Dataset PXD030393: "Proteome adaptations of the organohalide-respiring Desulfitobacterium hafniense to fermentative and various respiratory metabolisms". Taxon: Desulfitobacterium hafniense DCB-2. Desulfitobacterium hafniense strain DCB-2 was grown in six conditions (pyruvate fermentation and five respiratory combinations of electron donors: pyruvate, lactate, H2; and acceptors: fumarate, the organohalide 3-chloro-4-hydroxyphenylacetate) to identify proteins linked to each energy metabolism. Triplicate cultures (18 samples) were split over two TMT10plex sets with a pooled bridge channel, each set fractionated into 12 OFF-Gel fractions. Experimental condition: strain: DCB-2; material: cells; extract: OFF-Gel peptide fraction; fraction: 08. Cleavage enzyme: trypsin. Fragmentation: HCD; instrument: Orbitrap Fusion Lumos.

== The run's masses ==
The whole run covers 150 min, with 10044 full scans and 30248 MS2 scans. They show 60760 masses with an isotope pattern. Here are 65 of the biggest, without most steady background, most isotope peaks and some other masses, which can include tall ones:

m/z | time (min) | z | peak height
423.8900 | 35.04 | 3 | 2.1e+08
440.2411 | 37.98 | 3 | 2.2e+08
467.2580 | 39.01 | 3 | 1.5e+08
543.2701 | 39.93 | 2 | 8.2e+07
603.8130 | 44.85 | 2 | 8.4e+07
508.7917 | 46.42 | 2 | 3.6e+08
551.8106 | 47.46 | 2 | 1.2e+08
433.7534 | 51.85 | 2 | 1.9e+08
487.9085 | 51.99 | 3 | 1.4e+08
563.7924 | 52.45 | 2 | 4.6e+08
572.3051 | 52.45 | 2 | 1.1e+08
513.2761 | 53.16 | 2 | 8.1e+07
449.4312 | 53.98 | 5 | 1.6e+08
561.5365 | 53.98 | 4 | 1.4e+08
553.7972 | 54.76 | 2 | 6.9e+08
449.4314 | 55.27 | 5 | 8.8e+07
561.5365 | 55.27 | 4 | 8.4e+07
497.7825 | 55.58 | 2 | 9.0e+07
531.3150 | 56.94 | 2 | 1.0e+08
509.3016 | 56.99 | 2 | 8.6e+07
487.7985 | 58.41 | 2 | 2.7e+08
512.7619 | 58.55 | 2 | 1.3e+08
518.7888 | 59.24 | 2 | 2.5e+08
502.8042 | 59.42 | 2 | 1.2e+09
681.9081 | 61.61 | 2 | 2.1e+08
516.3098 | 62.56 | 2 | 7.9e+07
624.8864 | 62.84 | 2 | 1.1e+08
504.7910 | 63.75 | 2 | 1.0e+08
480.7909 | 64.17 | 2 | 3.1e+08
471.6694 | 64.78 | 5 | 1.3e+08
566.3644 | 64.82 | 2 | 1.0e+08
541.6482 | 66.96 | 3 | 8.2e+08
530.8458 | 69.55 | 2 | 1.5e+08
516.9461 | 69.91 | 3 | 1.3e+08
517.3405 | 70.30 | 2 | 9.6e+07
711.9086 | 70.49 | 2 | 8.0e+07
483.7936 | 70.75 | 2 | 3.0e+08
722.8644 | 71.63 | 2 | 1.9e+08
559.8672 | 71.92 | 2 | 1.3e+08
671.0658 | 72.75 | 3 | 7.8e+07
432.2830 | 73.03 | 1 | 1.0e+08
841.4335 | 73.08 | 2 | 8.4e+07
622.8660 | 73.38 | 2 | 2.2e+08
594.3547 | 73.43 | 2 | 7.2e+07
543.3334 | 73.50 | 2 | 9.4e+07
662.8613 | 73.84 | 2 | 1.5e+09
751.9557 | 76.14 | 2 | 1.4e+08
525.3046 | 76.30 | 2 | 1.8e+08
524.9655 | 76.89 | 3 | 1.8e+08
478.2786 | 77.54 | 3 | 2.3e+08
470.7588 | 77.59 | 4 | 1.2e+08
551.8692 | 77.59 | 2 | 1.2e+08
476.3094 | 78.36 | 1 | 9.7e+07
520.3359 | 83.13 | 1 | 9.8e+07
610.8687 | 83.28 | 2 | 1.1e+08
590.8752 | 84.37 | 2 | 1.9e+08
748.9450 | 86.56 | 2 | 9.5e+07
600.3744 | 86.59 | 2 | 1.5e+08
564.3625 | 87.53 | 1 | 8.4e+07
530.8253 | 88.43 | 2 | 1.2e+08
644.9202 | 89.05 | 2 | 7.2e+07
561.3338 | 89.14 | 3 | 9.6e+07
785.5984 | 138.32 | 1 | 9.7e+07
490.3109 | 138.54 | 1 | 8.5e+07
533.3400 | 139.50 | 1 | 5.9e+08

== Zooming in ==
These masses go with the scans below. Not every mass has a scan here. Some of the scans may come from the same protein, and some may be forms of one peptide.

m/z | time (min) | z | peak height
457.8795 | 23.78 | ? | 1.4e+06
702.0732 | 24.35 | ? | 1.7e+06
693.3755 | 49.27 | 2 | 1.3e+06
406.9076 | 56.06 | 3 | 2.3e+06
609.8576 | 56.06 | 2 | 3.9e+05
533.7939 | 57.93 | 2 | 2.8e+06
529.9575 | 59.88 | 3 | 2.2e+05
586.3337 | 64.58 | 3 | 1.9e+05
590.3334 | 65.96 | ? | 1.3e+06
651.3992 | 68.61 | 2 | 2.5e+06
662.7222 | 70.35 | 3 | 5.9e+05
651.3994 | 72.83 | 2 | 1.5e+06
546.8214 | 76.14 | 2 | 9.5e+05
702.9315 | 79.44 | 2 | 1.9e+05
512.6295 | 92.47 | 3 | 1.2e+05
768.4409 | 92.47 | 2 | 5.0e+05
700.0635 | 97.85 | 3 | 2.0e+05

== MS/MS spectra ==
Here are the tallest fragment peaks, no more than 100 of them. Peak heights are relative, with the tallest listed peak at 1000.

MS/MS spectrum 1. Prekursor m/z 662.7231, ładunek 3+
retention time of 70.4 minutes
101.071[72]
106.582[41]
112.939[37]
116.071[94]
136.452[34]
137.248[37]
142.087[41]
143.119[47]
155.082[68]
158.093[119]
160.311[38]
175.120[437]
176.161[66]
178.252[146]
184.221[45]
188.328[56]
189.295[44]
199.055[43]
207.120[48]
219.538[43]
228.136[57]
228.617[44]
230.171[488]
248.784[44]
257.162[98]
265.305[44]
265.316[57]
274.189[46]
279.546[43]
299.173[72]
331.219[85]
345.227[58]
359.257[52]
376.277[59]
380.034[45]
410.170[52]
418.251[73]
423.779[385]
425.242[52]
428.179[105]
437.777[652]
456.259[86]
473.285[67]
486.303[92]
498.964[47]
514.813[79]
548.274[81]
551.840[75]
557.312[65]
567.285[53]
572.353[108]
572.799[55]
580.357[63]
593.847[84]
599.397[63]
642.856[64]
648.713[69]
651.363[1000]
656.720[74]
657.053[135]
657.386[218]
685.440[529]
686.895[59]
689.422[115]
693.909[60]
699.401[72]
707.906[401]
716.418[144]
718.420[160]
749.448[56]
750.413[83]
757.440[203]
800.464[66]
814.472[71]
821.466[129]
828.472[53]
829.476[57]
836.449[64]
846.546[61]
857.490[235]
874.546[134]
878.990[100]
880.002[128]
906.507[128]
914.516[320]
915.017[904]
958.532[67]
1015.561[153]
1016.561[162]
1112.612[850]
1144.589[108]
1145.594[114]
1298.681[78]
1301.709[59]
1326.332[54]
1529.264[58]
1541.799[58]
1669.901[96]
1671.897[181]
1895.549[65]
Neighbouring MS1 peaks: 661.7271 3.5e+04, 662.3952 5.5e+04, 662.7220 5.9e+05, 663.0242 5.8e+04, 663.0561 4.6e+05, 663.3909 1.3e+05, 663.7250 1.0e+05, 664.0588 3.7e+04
Proposed peptides: {"[TMT6plex]-TK[TMT6plex]GEPGTGDIVQAVR": "99%"}
Protein: Pyridoxal 5'-phosphate synthase subunit PdxS (pdxS, B8FZR3)
Ions assigned: 175.120 = y1, 274.189 = y2, 345.227 = y3, 473.285 = y4, 572.353 = y5, 685.440 = y6, 800.464 = y7, 857.490 = y8, 958.532 = y9, 1015.561 = y10, 1112.612 = y11, 1298.681 = y13, 828.472 = y14^2+, 331.219 = b1, 874.546 = b4, 437.777 = b4^2+, 486.303 = b5^2+, 514.813 = b6^2+, 593.847 = b8^2+, 1301.709 = b9, 651.363 = b9^2+, 707.906 = b10^2+, 757.440 = b11^2+, 821.466 = b12^2+, 158.093 = y1-NH3, 257.162 = y2-NH3, 456.259 = y4-NH3, 642.856 = b9-NH3^2+, 846.546 = a4, 656.720 = precursor-H2O^3+, 155.082 = internal PG, 228.136 = internal VQ, 299.173 = internal VQA, 428.179 = internal PGTGD, 101.071 = imm. Q, 230.171 = cleaved tag, 657.053 = precursor-H2O^3+ isotope, 657.386 = precursor-H2O^3+ 2nd isotope, 1016.561 = y10 isotope

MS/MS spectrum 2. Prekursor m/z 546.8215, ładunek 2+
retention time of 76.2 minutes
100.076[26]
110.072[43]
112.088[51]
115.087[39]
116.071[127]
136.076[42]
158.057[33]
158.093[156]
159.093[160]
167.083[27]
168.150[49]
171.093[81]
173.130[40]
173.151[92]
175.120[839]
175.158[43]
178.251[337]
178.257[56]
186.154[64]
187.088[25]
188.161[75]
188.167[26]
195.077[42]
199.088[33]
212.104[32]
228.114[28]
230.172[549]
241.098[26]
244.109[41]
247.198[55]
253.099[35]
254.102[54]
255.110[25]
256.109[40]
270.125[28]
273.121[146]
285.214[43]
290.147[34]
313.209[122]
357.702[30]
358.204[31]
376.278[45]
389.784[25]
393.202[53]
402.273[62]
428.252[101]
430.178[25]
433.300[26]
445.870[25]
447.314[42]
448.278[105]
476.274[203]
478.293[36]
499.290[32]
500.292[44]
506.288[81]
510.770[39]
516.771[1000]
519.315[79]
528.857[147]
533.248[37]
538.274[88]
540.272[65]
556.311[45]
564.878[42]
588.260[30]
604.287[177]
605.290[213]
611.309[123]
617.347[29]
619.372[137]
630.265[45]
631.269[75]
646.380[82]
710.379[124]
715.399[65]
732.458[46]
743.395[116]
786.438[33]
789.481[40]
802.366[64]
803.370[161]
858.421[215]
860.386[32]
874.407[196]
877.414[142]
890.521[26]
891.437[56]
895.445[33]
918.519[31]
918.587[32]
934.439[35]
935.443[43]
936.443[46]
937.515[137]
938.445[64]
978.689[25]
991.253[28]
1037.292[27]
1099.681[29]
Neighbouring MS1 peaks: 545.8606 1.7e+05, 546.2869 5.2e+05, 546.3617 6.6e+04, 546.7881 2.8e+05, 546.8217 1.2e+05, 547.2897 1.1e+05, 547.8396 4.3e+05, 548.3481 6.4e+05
Proposed peptides: {"[TMT6plex]-M[Dioxidation]IIIGER": "90%"}
Protein: Dihydropteroate synthase DHPS (Dhaf_2792, B8FX97)
Ions assigned: 175.120 = y1, 393.202 = b1, 506.288 = b2, 619.372 = b3, 732.458 = b4, 789.481 = b5, 918.519 = b6, 158.093 = y1-NH3, 478.293 = a2, 112.088 = imm. R-NH3, 230.172 = cleaved tag

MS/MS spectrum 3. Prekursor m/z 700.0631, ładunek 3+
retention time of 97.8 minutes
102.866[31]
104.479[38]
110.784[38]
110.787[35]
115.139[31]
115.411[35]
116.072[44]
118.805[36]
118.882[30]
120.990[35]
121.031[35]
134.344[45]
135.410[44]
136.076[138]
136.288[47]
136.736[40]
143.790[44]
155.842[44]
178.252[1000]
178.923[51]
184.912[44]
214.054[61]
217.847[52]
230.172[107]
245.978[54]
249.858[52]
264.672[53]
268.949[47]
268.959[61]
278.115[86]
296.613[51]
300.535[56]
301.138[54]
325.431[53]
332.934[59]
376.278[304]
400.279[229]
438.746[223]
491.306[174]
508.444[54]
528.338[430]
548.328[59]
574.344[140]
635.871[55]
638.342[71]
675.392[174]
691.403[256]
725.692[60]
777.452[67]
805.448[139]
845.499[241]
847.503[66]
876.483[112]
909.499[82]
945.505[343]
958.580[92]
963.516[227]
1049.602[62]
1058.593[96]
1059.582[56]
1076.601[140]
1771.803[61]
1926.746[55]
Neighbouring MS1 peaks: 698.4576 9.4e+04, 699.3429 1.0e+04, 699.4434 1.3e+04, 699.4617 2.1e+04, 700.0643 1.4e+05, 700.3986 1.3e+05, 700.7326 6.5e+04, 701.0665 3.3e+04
Proposed peptides: {"[TMT6plex]-AVQYNASLIGLTM[Oxidation]DK[TMT6plex]": "99%"}
Protein: Dihydropteroate synthase DHPS (Dhaf_2792, B8FX97)
Ions assigned: 376.278 = y1, 491.306 = y2, 638.342 = y3, 909.499 = y6, 400.279 = b2, 528.338 = b3, 691.403 = b4, 805.448 = b5, 876.483 = b6, 963.516 = b7, 1076.601 = b8, 574.344 = y3-CH4SO, 675.392 = y4-CH4SO, 845.499 = y6-CH4SO, 958.580 = y7-CH4SO, 945.505 = b7-H2O, 1058.593 = b8-H2O, 1059.582 = b8-NH3, 777.452 = a5, 278.115 = internal YN, 136.076 = imm. Y, 230.172 = cleaved tag

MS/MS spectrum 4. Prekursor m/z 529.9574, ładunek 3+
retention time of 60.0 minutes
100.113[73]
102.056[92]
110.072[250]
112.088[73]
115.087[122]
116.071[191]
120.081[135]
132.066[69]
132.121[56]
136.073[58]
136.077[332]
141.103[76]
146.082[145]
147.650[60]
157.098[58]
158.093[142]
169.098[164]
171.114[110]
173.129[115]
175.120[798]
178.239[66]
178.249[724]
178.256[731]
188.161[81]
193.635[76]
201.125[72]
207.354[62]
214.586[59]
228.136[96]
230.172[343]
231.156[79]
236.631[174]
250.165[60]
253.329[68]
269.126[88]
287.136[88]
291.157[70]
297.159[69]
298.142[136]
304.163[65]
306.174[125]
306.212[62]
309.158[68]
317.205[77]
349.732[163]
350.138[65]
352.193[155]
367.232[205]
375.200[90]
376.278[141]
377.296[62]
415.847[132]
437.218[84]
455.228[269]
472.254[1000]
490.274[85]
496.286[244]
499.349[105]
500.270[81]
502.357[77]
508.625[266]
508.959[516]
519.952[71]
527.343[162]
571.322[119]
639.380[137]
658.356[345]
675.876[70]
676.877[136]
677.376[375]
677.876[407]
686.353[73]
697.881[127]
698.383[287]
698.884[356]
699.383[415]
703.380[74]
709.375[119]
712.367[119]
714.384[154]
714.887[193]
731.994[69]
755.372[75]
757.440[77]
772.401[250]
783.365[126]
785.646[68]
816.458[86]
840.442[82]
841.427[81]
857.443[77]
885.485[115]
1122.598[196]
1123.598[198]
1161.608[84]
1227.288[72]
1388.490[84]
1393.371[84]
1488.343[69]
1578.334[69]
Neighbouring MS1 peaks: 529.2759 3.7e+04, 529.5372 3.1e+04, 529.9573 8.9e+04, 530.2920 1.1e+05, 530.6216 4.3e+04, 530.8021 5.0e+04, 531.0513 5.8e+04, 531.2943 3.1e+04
Proposed peptides: {"[TMT6plex]-RP[Oxidation]GM[Oxidation]INSVPAER": "75%", "something unlisted": "25%"}
Protein: Dihydropteroate synthase DHPS (Dhaf_2792, B8FX97), if the peptide is right
Ions assigned: 175.120 = y1, 304.163 = y2, 375.200 = y3, 472.254 = y4, 236.631 = y4^2+, 571.322 = y5, 658.356 = y6, 772.401 = y7, 885.485 = y8, 250.165 = b2^2+, 703.380 = b4, 352.193 = b4^2+, 816.458 = b5, 158.093 = y1-NH3, 287.136 = y2-NH3, 455.228 = y4-NH3, 755.372 = y7-NH3, 639.380 = b4-CH4SO, 686.353 = b4-NH3, 500.270 = b7-H2O^2+, 508.625 = precursor-CH4SO^3+, 298.142 = internal PAE, 102.056 = imm. E, 112.088 = imm. R-NH3, 230.172 = cleaved tag

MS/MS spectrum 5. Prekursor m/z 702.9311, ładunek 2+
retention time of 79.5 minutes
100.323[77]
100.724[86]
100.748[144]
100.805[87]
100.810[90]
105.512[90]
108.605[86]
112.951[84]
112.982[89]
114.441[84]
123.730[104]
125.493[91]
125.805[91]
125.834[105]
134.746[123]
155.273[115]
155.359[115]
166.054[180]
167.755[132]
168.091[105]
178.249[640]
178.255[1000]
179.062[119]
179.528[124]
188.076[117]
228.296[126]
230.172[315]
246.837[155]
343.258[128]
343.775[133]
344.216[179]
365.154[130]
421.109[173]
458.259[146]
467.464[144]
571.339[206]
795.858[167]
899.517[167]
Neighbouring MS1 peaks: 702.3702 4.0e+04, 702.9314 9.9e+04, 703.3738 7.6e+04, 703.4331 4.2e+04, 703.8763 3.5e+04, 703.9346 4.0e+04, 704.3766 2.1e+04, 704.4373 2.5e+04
Proposed peptides: no reliable match

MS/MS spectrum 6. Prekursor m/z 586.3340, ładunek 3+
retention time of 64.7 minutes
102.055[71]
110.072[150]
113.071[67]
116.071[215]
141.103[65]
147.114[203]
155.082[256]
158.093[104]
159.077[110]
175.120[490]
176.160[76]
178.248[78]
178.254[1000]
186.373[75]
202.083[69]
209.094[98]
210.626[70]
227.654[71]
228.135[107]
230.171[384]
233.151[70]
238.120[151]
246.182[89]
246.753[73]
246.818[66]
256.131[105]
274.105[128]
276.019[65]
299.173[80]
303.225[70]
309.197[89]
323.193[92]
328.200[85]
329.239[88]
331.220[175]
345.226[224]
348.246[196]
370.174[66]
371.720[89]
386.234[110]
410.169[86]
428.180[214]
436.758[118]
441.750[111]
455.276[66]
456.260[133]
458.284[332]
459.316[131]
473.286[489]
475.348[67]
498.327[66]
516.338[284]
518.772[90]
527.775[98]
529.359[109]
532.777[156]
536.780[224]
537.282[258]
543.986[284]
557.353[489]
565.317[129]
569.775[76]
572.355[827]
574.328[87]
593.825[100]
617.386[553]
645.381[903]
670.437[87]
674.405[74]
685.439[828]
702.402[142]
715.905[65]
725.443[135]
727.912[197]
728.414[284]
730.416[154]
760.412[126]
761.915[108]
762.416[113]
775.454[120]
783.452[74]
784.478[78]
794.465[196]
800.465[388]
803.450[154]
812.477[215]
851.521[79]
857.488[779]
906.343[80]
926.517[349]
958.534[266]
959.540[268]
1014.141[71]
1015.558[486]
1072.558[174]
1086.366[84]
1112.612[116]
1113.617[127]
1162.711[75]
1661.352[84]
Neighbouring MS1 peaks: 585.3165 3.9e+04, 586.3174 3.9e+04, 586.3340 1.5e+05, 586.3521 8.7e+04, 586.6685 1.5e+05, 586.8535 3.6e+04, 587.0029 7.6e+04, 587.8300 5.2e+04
Against scan 1, the neutral mass is about 229.17 Da lighter. The peaks in common include scan 1's y4, y5, y6, y7, y8, y9, y10 and y11. Shifted by that mass, divided by the ion's charge: that scan's b4 to 645.381, b4^2+ to 323.193, b5^2+ to 371.720, b9 to 1072.558, b9^2+ to 536.780.
Proposed peptides: {"TK[TMT6plex]GEPGTGDIVQAVR": "99%"}
Protein: Pyridoxal 5'-phosphate synthase subunit PdxS (pdxS, B8FZR3)
Ions assigned: 175.120 = y1, 345.226 = y3, 473.286 = y4, 572.355 = y5, 685.439 = y6, 800.465 = y7, 857.488 = y8, 958.534 = y9, 1015.558 = y10, 1112.612 = y11, 459.316 = b2, 516.338 = b3, 645.381 = b4, 323.193 = b4^2+, 371.720 = b5^2+, 1072.558 = b9, 536.780 = b9^2+, 158.093 = y1-NH3, 328.200 = y3-NH3, 455.276 = y4-H2O, 456.260 = y4-NH3, 498.327 = b3-H2O, 441.750 = b7-H2O^2+, 527.775 = b9-H2O^2+, 617.386 = a4, 238.120 = internal PGT-H2O, 256.131 = internal PGT, 274.105 = internal TGD, 299.173 = internal VQA, 428.180 = internal PGTGD, 102.055 = imm. E, 230.171 = cleaved tag, 537.282 = b9^2+ isotope, 959.540 = y9 isotope, 1113.617 = y11 isotope

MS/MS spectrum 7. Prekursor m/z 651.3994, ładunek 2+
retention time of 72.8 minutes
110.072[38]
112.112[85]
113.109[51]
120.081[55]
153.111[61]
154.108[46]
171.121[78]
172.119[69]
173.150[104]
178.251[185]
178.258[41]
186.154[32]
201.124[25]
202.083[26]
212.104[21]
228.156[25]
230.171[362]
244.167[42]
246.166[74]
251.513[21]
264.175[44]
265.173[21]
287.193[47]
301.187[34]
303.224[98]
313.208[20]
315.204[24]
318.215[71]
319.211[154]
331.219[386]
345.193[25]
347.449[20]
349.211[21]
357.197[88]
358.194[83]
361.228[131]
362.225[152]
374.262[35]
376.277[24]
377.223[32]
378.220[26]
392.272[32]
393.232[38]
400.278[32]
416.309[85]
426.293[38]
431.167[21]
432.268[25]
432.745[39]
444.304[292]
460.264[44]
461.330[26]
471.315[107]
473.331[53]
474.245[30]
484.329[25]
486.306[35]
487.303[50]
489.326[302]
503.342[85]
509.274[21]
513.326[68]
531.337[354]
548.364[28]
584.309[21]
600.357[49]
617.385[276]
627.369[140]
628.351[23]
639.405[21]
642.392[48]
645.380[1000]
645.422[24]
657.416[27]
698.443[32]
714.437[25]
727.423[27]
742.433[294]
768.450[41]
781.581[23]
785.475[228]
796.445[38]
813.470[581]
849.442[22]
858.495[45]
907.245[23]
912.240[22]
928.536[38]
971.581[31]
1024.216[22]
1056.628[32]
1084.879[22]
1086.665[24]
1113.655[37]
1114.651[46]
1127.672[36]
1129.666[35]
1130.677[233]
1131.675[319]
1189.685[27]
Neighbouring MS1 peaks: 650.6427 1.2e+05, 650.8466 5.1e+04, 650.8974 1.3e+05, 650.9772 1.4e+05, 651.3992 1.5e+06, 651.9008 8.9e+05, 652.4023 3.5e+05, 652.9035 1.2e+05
Proposed peptides: {"[TMT6plex]-TLSNPAP[Oxidation]K[TMT6plex]": "90%"}
Protein: Dihydropteroate synthase DHPS (Dhaf_2792, B8FX97)
Ions assigned: 376.277 = y1, 489.326 = y2, 657.416 = y4, 858.495 = y6, 971.581 = y7, 331.219 = b1, 444.304 = b2, 531.337 = b3, 645.380 = b4, 742.433 = b5, 813.470 = b6, 471.315 = y2-H2O, 639.405 = y4-H2O, 426.293 = b2-H2O, 513.326 = b3-H2O, 627.369 = b4-H2O, 628.351 = b4-NH3, 796.445 = b6-NH3, 303.224 = a1, 416.309 = a2, 503.342 = a3, 617.385 = a4, 714.437 = a5, 785.475 = a6, 642.392 = precursor-H2O^2+, 201.124 = internal LS, 202.083 = internal SN, 212.104 = internal NP, 230.171 = cleaved tag

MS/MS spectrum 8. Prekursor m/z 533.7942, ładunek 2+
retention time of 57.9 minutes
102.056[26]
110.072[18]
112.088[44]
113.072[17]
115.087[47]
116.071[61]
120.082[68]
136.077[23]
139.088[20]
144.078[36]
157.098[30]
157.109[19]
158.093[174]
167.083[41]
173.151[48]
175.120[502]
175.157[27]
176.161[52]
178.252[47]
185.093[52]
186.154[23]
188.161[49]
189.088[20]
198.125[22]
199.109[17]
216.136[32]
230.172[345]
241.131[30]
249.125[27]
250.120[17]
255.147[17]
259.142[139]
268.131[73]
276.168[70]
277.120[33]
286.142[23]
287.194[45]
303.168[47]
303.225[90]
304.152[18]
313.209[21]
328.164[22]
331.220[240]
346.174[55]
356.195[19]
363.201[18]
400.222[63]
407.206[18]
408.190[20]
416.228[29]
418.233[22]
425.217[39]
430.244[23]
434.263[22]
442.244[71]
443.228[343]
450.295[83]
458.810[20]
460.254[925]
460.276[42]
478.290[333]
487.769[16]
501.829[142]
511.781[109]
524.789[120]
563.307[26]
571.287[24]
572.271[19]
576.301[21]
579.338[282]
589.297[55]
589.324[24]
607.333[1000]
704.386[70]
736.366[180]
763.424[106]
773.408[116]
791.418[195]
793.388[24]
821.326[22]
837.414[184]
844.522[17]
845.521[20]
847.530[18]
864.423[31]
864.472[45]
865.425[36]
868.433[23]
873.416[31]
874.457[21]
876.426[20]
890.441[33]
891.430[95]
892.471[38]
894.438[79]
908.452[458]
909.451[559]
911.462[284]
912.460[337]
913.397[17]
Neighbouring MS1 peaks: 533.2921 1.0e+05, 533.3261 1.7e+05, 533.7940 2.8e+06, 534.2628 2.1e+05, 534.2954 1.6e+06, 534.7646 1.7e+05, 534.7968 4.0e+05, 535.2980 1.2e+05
Proposed peptides: {"[TMT6plex]-TFEPSTR": "99%"}
Protein: Phospho-2-dehydro-3-deoxyheptonate aldolase (Dhaf_1152, B8G0Z6)
Ions assigned: 175.120 = y1, 276.168 = y2, 363.201 = y3, 460.254 = y4, 589.297 = y5, 736.366 = y6, 331.220 = b1, 478.290 = b2, 607.333 = b3, 704.386 = b4, 791.418 = b5, 892.471 = b6, 157.109 = y1-H2O, 158.093 = y1-NH3, 259.142 = y2-NH3, 346.174 = y3-NH3, 442.244 = y4-H2O, 443.228 = y4-NH3, 571.287 = y5-H2O, 572.271 = y5-NH3, 460.276 = b2-H2O, 589.324 = b3-H2O, 773.408 = b5-H2O, 874.457 = b6-H2O, 303.225 = a1, 450.295 = a2, 579.338 = a3, 763.424 = a5, 864.472 = a6, 524.789 = precursor-H2O^2+, 157.098 = internal PS-CO, 167.083 = internal PS-H2O, 185.093 = internal PS, 189.088 = internal ST, 249.125 = internal FE-CO, 268.131 = internal PST-H2O, 277.120 = internal FE, 286.142 = internal PST, 102.056 = imm. E, 112.088 = imm. R-NH3, 120.082 = imm. F, 230.172 = cleaved tag

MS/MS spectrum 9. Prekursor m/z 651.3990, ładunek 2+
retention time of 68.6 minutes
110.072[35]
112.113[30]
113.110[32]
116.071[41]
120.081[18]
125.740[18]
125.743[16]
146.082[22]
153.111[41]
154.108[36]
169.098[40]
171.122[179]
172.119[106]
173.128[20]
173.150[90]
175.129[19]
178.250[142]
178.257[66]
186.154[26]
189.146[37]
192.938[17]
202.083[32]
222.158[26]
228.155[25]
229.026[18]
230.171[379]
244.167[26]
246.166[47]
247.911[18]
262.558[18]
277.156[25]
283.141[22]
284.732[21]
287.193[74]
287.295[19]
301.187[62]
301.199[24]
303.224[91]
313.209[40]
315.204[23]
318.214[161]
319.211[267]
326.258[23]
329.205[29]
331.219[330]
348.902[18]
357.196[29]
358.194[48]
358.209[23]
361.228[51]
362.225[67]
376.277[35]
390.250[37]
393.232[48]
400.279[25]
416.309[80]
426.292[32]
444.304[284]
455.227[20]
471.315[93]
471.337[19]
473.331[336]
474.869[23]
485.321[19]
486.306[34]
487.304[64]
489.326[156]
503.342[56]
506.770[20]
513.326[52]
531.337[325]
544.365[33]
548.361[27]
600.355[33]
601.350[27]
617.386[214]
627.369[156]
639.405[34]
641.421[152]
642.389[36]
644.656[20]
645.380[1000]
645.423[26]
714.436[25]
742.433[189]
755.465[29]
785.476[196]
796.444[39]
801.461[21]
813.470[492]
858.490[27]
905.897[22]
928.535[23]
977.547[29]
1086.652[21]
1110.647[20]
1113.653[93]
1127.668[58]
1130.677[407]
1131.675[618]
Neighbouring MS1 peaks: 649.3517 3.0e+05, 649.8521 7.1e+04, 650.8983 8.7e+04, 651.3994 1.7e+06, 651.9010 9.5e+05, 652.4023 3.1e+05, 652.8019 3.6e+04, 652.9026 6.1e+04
The same precursor as scan 7, but 4 min earlier. Recurring here: that scan's b2, b3, b4, b5, b6, y1, y2 and y6.
Proposed peptides: {"[TMT6plex]-TLSNPAP[Oxidation]K[TMT6plex]": "75%", "something unlisted": "25%"}
Protein: Dihydropteroate synthase DHPS (Dhaf_2792, B8FX97), if the peptide is right
Ions assigned: 376.277 = y1, 489.326 = y2, 858.490 = y6, 331.219 = b1, 444.304 = b2, 531.337 = b3, 645.380 = b4, 742.433 = b5, 813.470 = b6, 471.315 = y2-H2O, 639.405 = y4-H2O, 426.292 = b2-H2O, 513.326 = b3-H2O, 627.369 = b4-H2O, 796.444 = b6-NH3, 303.224 = a1, 416.309 = a2, 503.342 = a3, 617.386 = a4, 714.436 = a5, 785.476 = a6, 642.389 = precursor-H2O^2+, 283.141 = internal NPA, 230.171 = cleaved tag

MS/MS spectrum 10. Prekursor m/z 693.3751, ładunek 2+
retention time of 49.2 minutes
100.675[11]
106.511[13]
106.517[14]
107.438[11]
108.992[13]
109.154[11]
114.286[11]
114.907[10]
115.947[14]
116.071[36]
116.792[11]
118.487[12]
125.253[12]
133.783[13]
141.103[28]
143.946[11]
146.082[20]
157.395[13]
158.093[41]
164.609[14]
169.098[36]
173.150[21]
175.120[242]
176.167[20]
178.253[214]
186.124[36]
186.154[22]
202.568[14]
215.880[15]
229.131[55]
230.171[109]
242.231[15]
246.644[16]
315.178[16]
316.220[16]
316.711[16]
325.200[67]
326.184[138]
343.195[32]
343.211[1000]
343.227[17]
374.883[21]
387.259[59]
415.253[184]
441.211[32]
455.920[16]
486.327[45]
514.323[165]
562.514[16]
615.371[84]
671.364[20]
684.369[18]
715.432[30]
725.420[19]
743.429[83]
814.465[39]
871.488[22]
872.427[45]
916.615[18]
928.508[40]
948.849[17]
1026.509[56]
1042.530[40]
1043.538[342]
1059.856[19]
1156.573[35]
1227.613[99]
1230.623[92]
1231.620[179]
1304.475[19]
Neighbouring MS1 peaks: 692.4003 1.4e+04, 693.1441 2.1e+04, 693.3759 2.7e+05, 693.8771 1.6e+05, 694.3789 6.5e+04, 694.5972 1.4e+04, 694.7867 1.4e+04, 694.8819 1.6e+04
Proposed peptides: {"[TMT6plex]-NAVTQAGGDPAR": "99%"}
Protein: Urocanate reductase (Dhaf_3960, B8FSI5)
Ions assigned: 175.120 = y1, 343.211 = y3, 872.427 = y9, 1042.530 = y11, 415.253 = b2, 514.323 = b3, 615.371 = b4, 743.429 = b5, 814.465 = b6, 871.488 = b7, 928.508 = b8, 1043.538 = b9, 158.093 = y1-NH3, 229.131 = y2-NH3, 325.200 = y3-H2O, 326.184 = y3-NH3, 441.211 = y4-NH3, 725.420 = b5-H2O, 1026.509 = b9-NH3, 316.220 = a1, 387.259 = a2, 486.327 = a3, 715.432 = a5, 684.369 = precursor-H2O^2+, 141.103 = internal PA-CO, 169.098 = internal PA, 230.171 = cleaved tag

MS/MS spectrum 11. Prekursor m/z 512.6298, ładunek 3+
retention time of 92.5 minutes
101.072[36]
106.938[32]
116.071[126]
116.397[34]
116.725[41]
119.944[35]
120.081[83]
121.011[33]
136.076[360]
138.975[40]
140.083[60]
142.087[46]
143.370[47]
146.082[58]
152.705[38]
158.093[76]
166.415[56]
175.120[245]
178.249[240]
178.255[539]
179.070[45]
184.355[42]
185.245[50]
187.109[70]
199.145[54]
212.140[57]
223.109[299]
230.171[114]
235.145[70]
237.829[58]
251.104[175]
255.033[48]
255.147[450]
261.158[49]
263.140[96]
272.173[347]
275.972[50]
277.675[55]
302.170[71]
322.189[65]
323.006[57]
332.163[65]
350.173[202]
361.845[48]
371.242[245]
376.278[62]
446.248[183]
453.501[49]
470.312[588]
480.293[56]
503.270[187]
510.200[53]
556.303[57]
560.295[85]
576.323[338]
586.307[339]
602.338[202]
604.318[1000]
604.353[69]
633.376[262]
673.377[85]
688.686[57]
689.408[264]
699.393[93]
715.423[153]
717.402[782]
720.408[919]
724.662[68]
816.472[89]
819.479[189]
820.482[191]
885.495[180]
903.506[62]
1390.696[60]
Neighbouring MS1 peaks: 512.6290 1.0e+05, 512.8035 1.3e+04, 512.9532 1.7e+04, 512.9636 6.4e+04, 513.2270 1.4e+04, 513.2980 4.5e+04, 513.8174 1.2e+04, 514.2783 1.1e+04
Proposed peptides: {"[TMT6plex]-TDGTLVSYVVPR": "99%"}
Protein: Peptidase U62 modulator of DNA gyrase (Dhaf_4088, B8FT81)
Ions assigned: 175.120 = y1, 272.173 = y2, 371.242 = y3, 470.312 = y4, 633.376 = y5, 720.408 = y6, 819.479 = y7, 446.248 = b2, 503.270 = b3, 604.318 = b4, 717.402 = b5, 816.472 = b6, 903.506 = b7, 158.093 = y1-NH3, 255.147 = y2-NH3, 586.307 = b4-H2O, 699.393 = b5-H2O, 885.495 = b7-H2O, 576.323 = a4, 689.408 = a5, 187.109 = internal VS, 199.145 = internal VV, 223.109 = internal SY-CO, 235.145 = internal YV-CO, 251.104 = internal SY, 263.140 = internal YV, 332.163 = internal VSY-H2O, 350.173 = internal VSY, 136.076 = imm. Y, 230.171 = cleaved tag, 820.482 = y7 isotope

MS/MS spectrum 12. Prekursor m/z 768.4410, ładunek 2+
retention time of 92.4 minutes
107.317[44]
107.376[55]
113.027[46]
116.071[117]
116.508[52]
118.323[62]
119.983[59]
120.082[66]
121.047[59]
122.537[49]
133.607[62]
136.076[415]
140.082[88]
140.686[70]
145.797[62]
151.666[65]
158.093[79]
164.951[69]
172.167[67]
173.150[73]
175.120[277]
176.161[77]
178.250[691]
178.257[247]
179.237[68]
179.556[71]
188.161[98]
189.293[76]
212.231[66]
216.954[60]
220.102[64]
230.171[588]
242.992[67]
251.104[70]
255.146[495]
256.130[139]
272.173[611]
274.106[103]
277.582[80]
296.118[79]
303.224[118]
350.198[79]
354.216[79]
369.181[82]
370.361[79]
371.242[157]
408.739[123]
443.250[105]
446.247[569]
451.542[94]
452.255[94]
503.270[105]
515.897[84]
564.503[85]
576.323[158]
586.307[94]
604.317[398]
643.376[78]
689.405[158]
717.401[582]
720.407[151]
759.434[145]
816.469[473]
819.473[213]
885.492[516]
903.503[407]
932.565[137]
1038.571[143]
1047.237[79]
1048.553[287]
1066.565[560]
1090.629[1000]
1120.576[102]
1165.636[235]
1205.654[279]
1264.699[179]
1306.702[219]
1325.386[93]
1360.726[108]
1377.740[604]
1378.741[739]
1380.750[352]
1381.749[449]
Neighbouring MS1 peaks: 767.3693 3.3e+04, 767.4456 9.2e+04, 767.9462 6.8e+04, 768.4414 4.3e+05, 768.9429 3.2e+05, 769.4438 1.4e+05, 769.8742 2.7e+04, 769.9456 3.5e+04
Same neutral mass as scan 11, at another charge and at about the same time. Shared peaks include that scan's b5, b6, b7, y1, y2, y3, y6 and y7.
Proposed peptides: {"[TMT6plex]-TDGTLVSYVVPR": "99%"}
Protein: Peptidase U62 modulator of DNA gyrase (Dhaf_4088, B8FT81)
Ions assigned: 175.120 = y1, 272.173 = y2, 371.242 = y3, 720.407 = y6, 819.473 = y7, 932.565 = y8, 1090.629 = y10, 1205.654 = y11, 446.247 = b2, 503.270 = b3, 604.317 = b4, 717.401 = b5, 816.469 = b6, 903.503 = b7, 1066.565 = b8, 1165.636 = b9, 1264.699 = b10, 158.093 = y1-NH3, 255.146 = y2-NH3, 354.216 = y3-NH3, 586.307 = b4-H2O, 885.492 = b7-H2O, 1048.553 = b8-H2O, 303.224 = a1, 576.323 = a4, 689.405 = a5, 1038.571 = a8, 759.434 = precursor-H2O^2+, 251.104 = internal SY, 274.106 = internal DGT, 136.076 = imm. Y, 230.171 = cleaved tag

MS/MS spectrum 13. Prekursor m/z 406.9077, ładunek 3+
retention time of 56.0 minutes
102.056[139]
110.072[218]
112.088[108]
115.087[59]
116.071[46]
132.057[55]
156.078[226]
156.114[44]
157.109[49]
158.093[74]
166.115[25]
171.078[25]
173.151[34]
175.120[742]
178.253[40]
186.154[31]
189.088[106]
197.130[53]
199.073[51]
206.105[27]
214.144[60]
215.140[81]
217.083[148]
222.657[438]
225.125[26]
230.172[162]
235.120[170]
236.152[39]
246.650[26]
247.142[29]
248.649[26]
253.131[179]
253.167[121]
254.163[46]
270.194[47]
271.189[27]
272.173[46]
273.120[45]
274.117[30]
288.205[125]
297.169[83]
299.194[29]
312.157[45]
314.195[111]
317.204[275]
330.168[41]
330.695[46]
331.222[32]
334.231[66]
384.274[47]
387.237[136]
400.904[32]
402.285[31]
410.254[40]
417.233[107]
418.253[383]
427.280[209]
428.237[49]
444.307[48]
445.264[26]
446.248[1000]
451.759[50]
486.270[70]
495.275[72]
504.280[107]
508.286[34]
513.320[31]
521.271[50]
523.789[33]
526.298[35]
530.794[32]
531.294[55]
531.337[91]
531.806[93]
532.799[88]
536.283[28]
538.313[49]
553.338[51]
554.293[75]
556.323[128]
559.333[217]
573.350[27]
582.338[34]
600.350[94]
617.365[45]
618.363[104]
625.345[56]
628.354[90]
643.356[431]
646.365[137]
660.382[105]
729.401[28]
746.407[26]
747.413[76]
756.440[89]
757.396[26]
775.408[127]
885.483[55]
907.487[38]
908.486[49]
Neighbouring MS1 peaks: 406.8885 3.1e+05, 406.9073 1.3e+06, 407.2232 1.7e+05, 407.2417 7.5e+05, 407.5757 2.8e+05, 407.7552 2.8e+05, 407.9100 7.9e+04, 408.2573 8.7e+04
Proposed peptides: {"[TMT6plex]-SEISELRR": "95%"}
Protein: Keratin, type I cytoskeletal 14 (KRT14, P02533, Homo sapiens) (or a close relative), a common contaminant
Ions assigned: 175.120 = y1, 331.222 = y2, 166.115 = y2^2+, 444.307 = y3, 222.657 = y3^2+, 573.350 = y4, 660.382 = y5, 330.695 = y5^2+, 387.237 = y6^2+, 451.759 = y7^2+, 317.204 = b1, 446.248 = b2, 559.333 = b3, 646.365 = b4, 775.408 = b5, 157.109 = y1-H2O, 158.093 = y1-NH3, 314.195 = y2-NH3, 427.280 = y3-NH3, 214.144 = y3-NH3^2+, 556.323 = y4-NH3, 643.356 = y5-NH3, 756.440 = y6-NH3, 885.483 = y7-NH3, 428.237 = b2-H2O, 628.354 = b4-H2O, 757.396 = b5-H2O, 418.253 = a2, 531.337 = a3, 747.413 = a5, 400.904 = precursor-H2O^3+, 189.088 = internal SE-CO, 199.073 = internal SE-H2O, 217.083 = internal SE, 270.194 = internal LR, 312.157 = internal EIS-H2O, 330.168 = internal EIS, 486.270 = internal SELR, 102.056 = imm. E, 112.088 = imm. R-NH3, 230.172 = cleaved tag

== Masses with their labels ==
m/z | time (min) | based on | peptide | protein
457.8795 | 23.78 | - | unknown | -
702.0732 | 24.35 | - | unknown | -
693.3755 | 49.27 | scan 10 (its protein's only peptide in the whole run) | [TMT6plex]-NAVTQAGGDPAR | Urocanate reductase (B8FSI5) (rests on one peptide)
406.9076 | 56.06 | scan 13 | [TMT6plex]-SEISELRR | KRT14 of Homo sapiens (or a close relative), a contaminant
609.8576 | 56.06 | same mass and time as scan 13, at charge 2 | [TMT6plex]-SEISELRR | KRT14 of Homo sapiens (or a close relative), a contaminant
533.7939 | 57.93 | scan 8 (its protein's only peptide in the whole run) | [TMT6plex]-TFEPSTR | Phospho-2-dehydro-3-deoxyheptonate aldolase (B8G0Z6) (rests on one peptide)
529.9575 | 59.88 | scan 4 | [TMT6plex]-RP[Oxidation]GM[Oxidation]INSVPAER (uncertain) | Dihydropteroate synthase DHPS (B8FX97), if the peptide is right
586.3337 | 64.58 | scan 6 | TK[TMT6plex]GEPGTGDIVQAVR | pdxS
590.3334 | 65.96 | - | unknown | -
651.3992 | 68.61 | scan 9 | [TMT6plex]-TLSNPAP[Oxidation]K[TMT6plex] (uncertain) | Dihydropteroate synthase DHPS (B8FX97), if the peptide is right
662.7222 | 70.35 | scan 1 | [TMT6plex]-TK[TMT6plex]GEPGTGDIVQAVR | pdxS
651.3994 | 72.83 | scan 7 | [TMT6plex]-TLSNPAP[Oxidation]K[TMT6plex] | Dihydropteroate synthase DHPS (B8FX97)
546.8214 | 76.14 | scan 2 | [TMT6plex]-M[Dioxidation]IIIGER | Dihydropteroate synthase DHPS (B8FX97)
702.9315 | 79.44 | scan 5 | unknown | -
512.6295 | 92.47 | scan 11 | [TMT6plex]-TDGTLVSYVVPR | Peptidase U62 modulator of DNA gyrase (B8FT81)
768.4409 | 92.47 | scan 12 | [TMT6plex]-TDGTLVSYVVPR | Peptidase U62 modulator of DNA gyrase (B8FT81)
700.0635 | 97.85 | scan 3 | [TMT6plex]-AVQYNASLIGLTM[Oxidation]DK[TMT6plex] | Dihydropteroate synthase DHPS (B8FX97)

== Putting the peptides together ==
- Scans 2, 3 and 7: 3 peptides of Dihydropteroate synthase DHPS (Dhaf_2792, B8FX97). These scans cover residues 1-7, 114-128 and 187-194 of its 264 residues. Scans 4 and 9 may belong here too.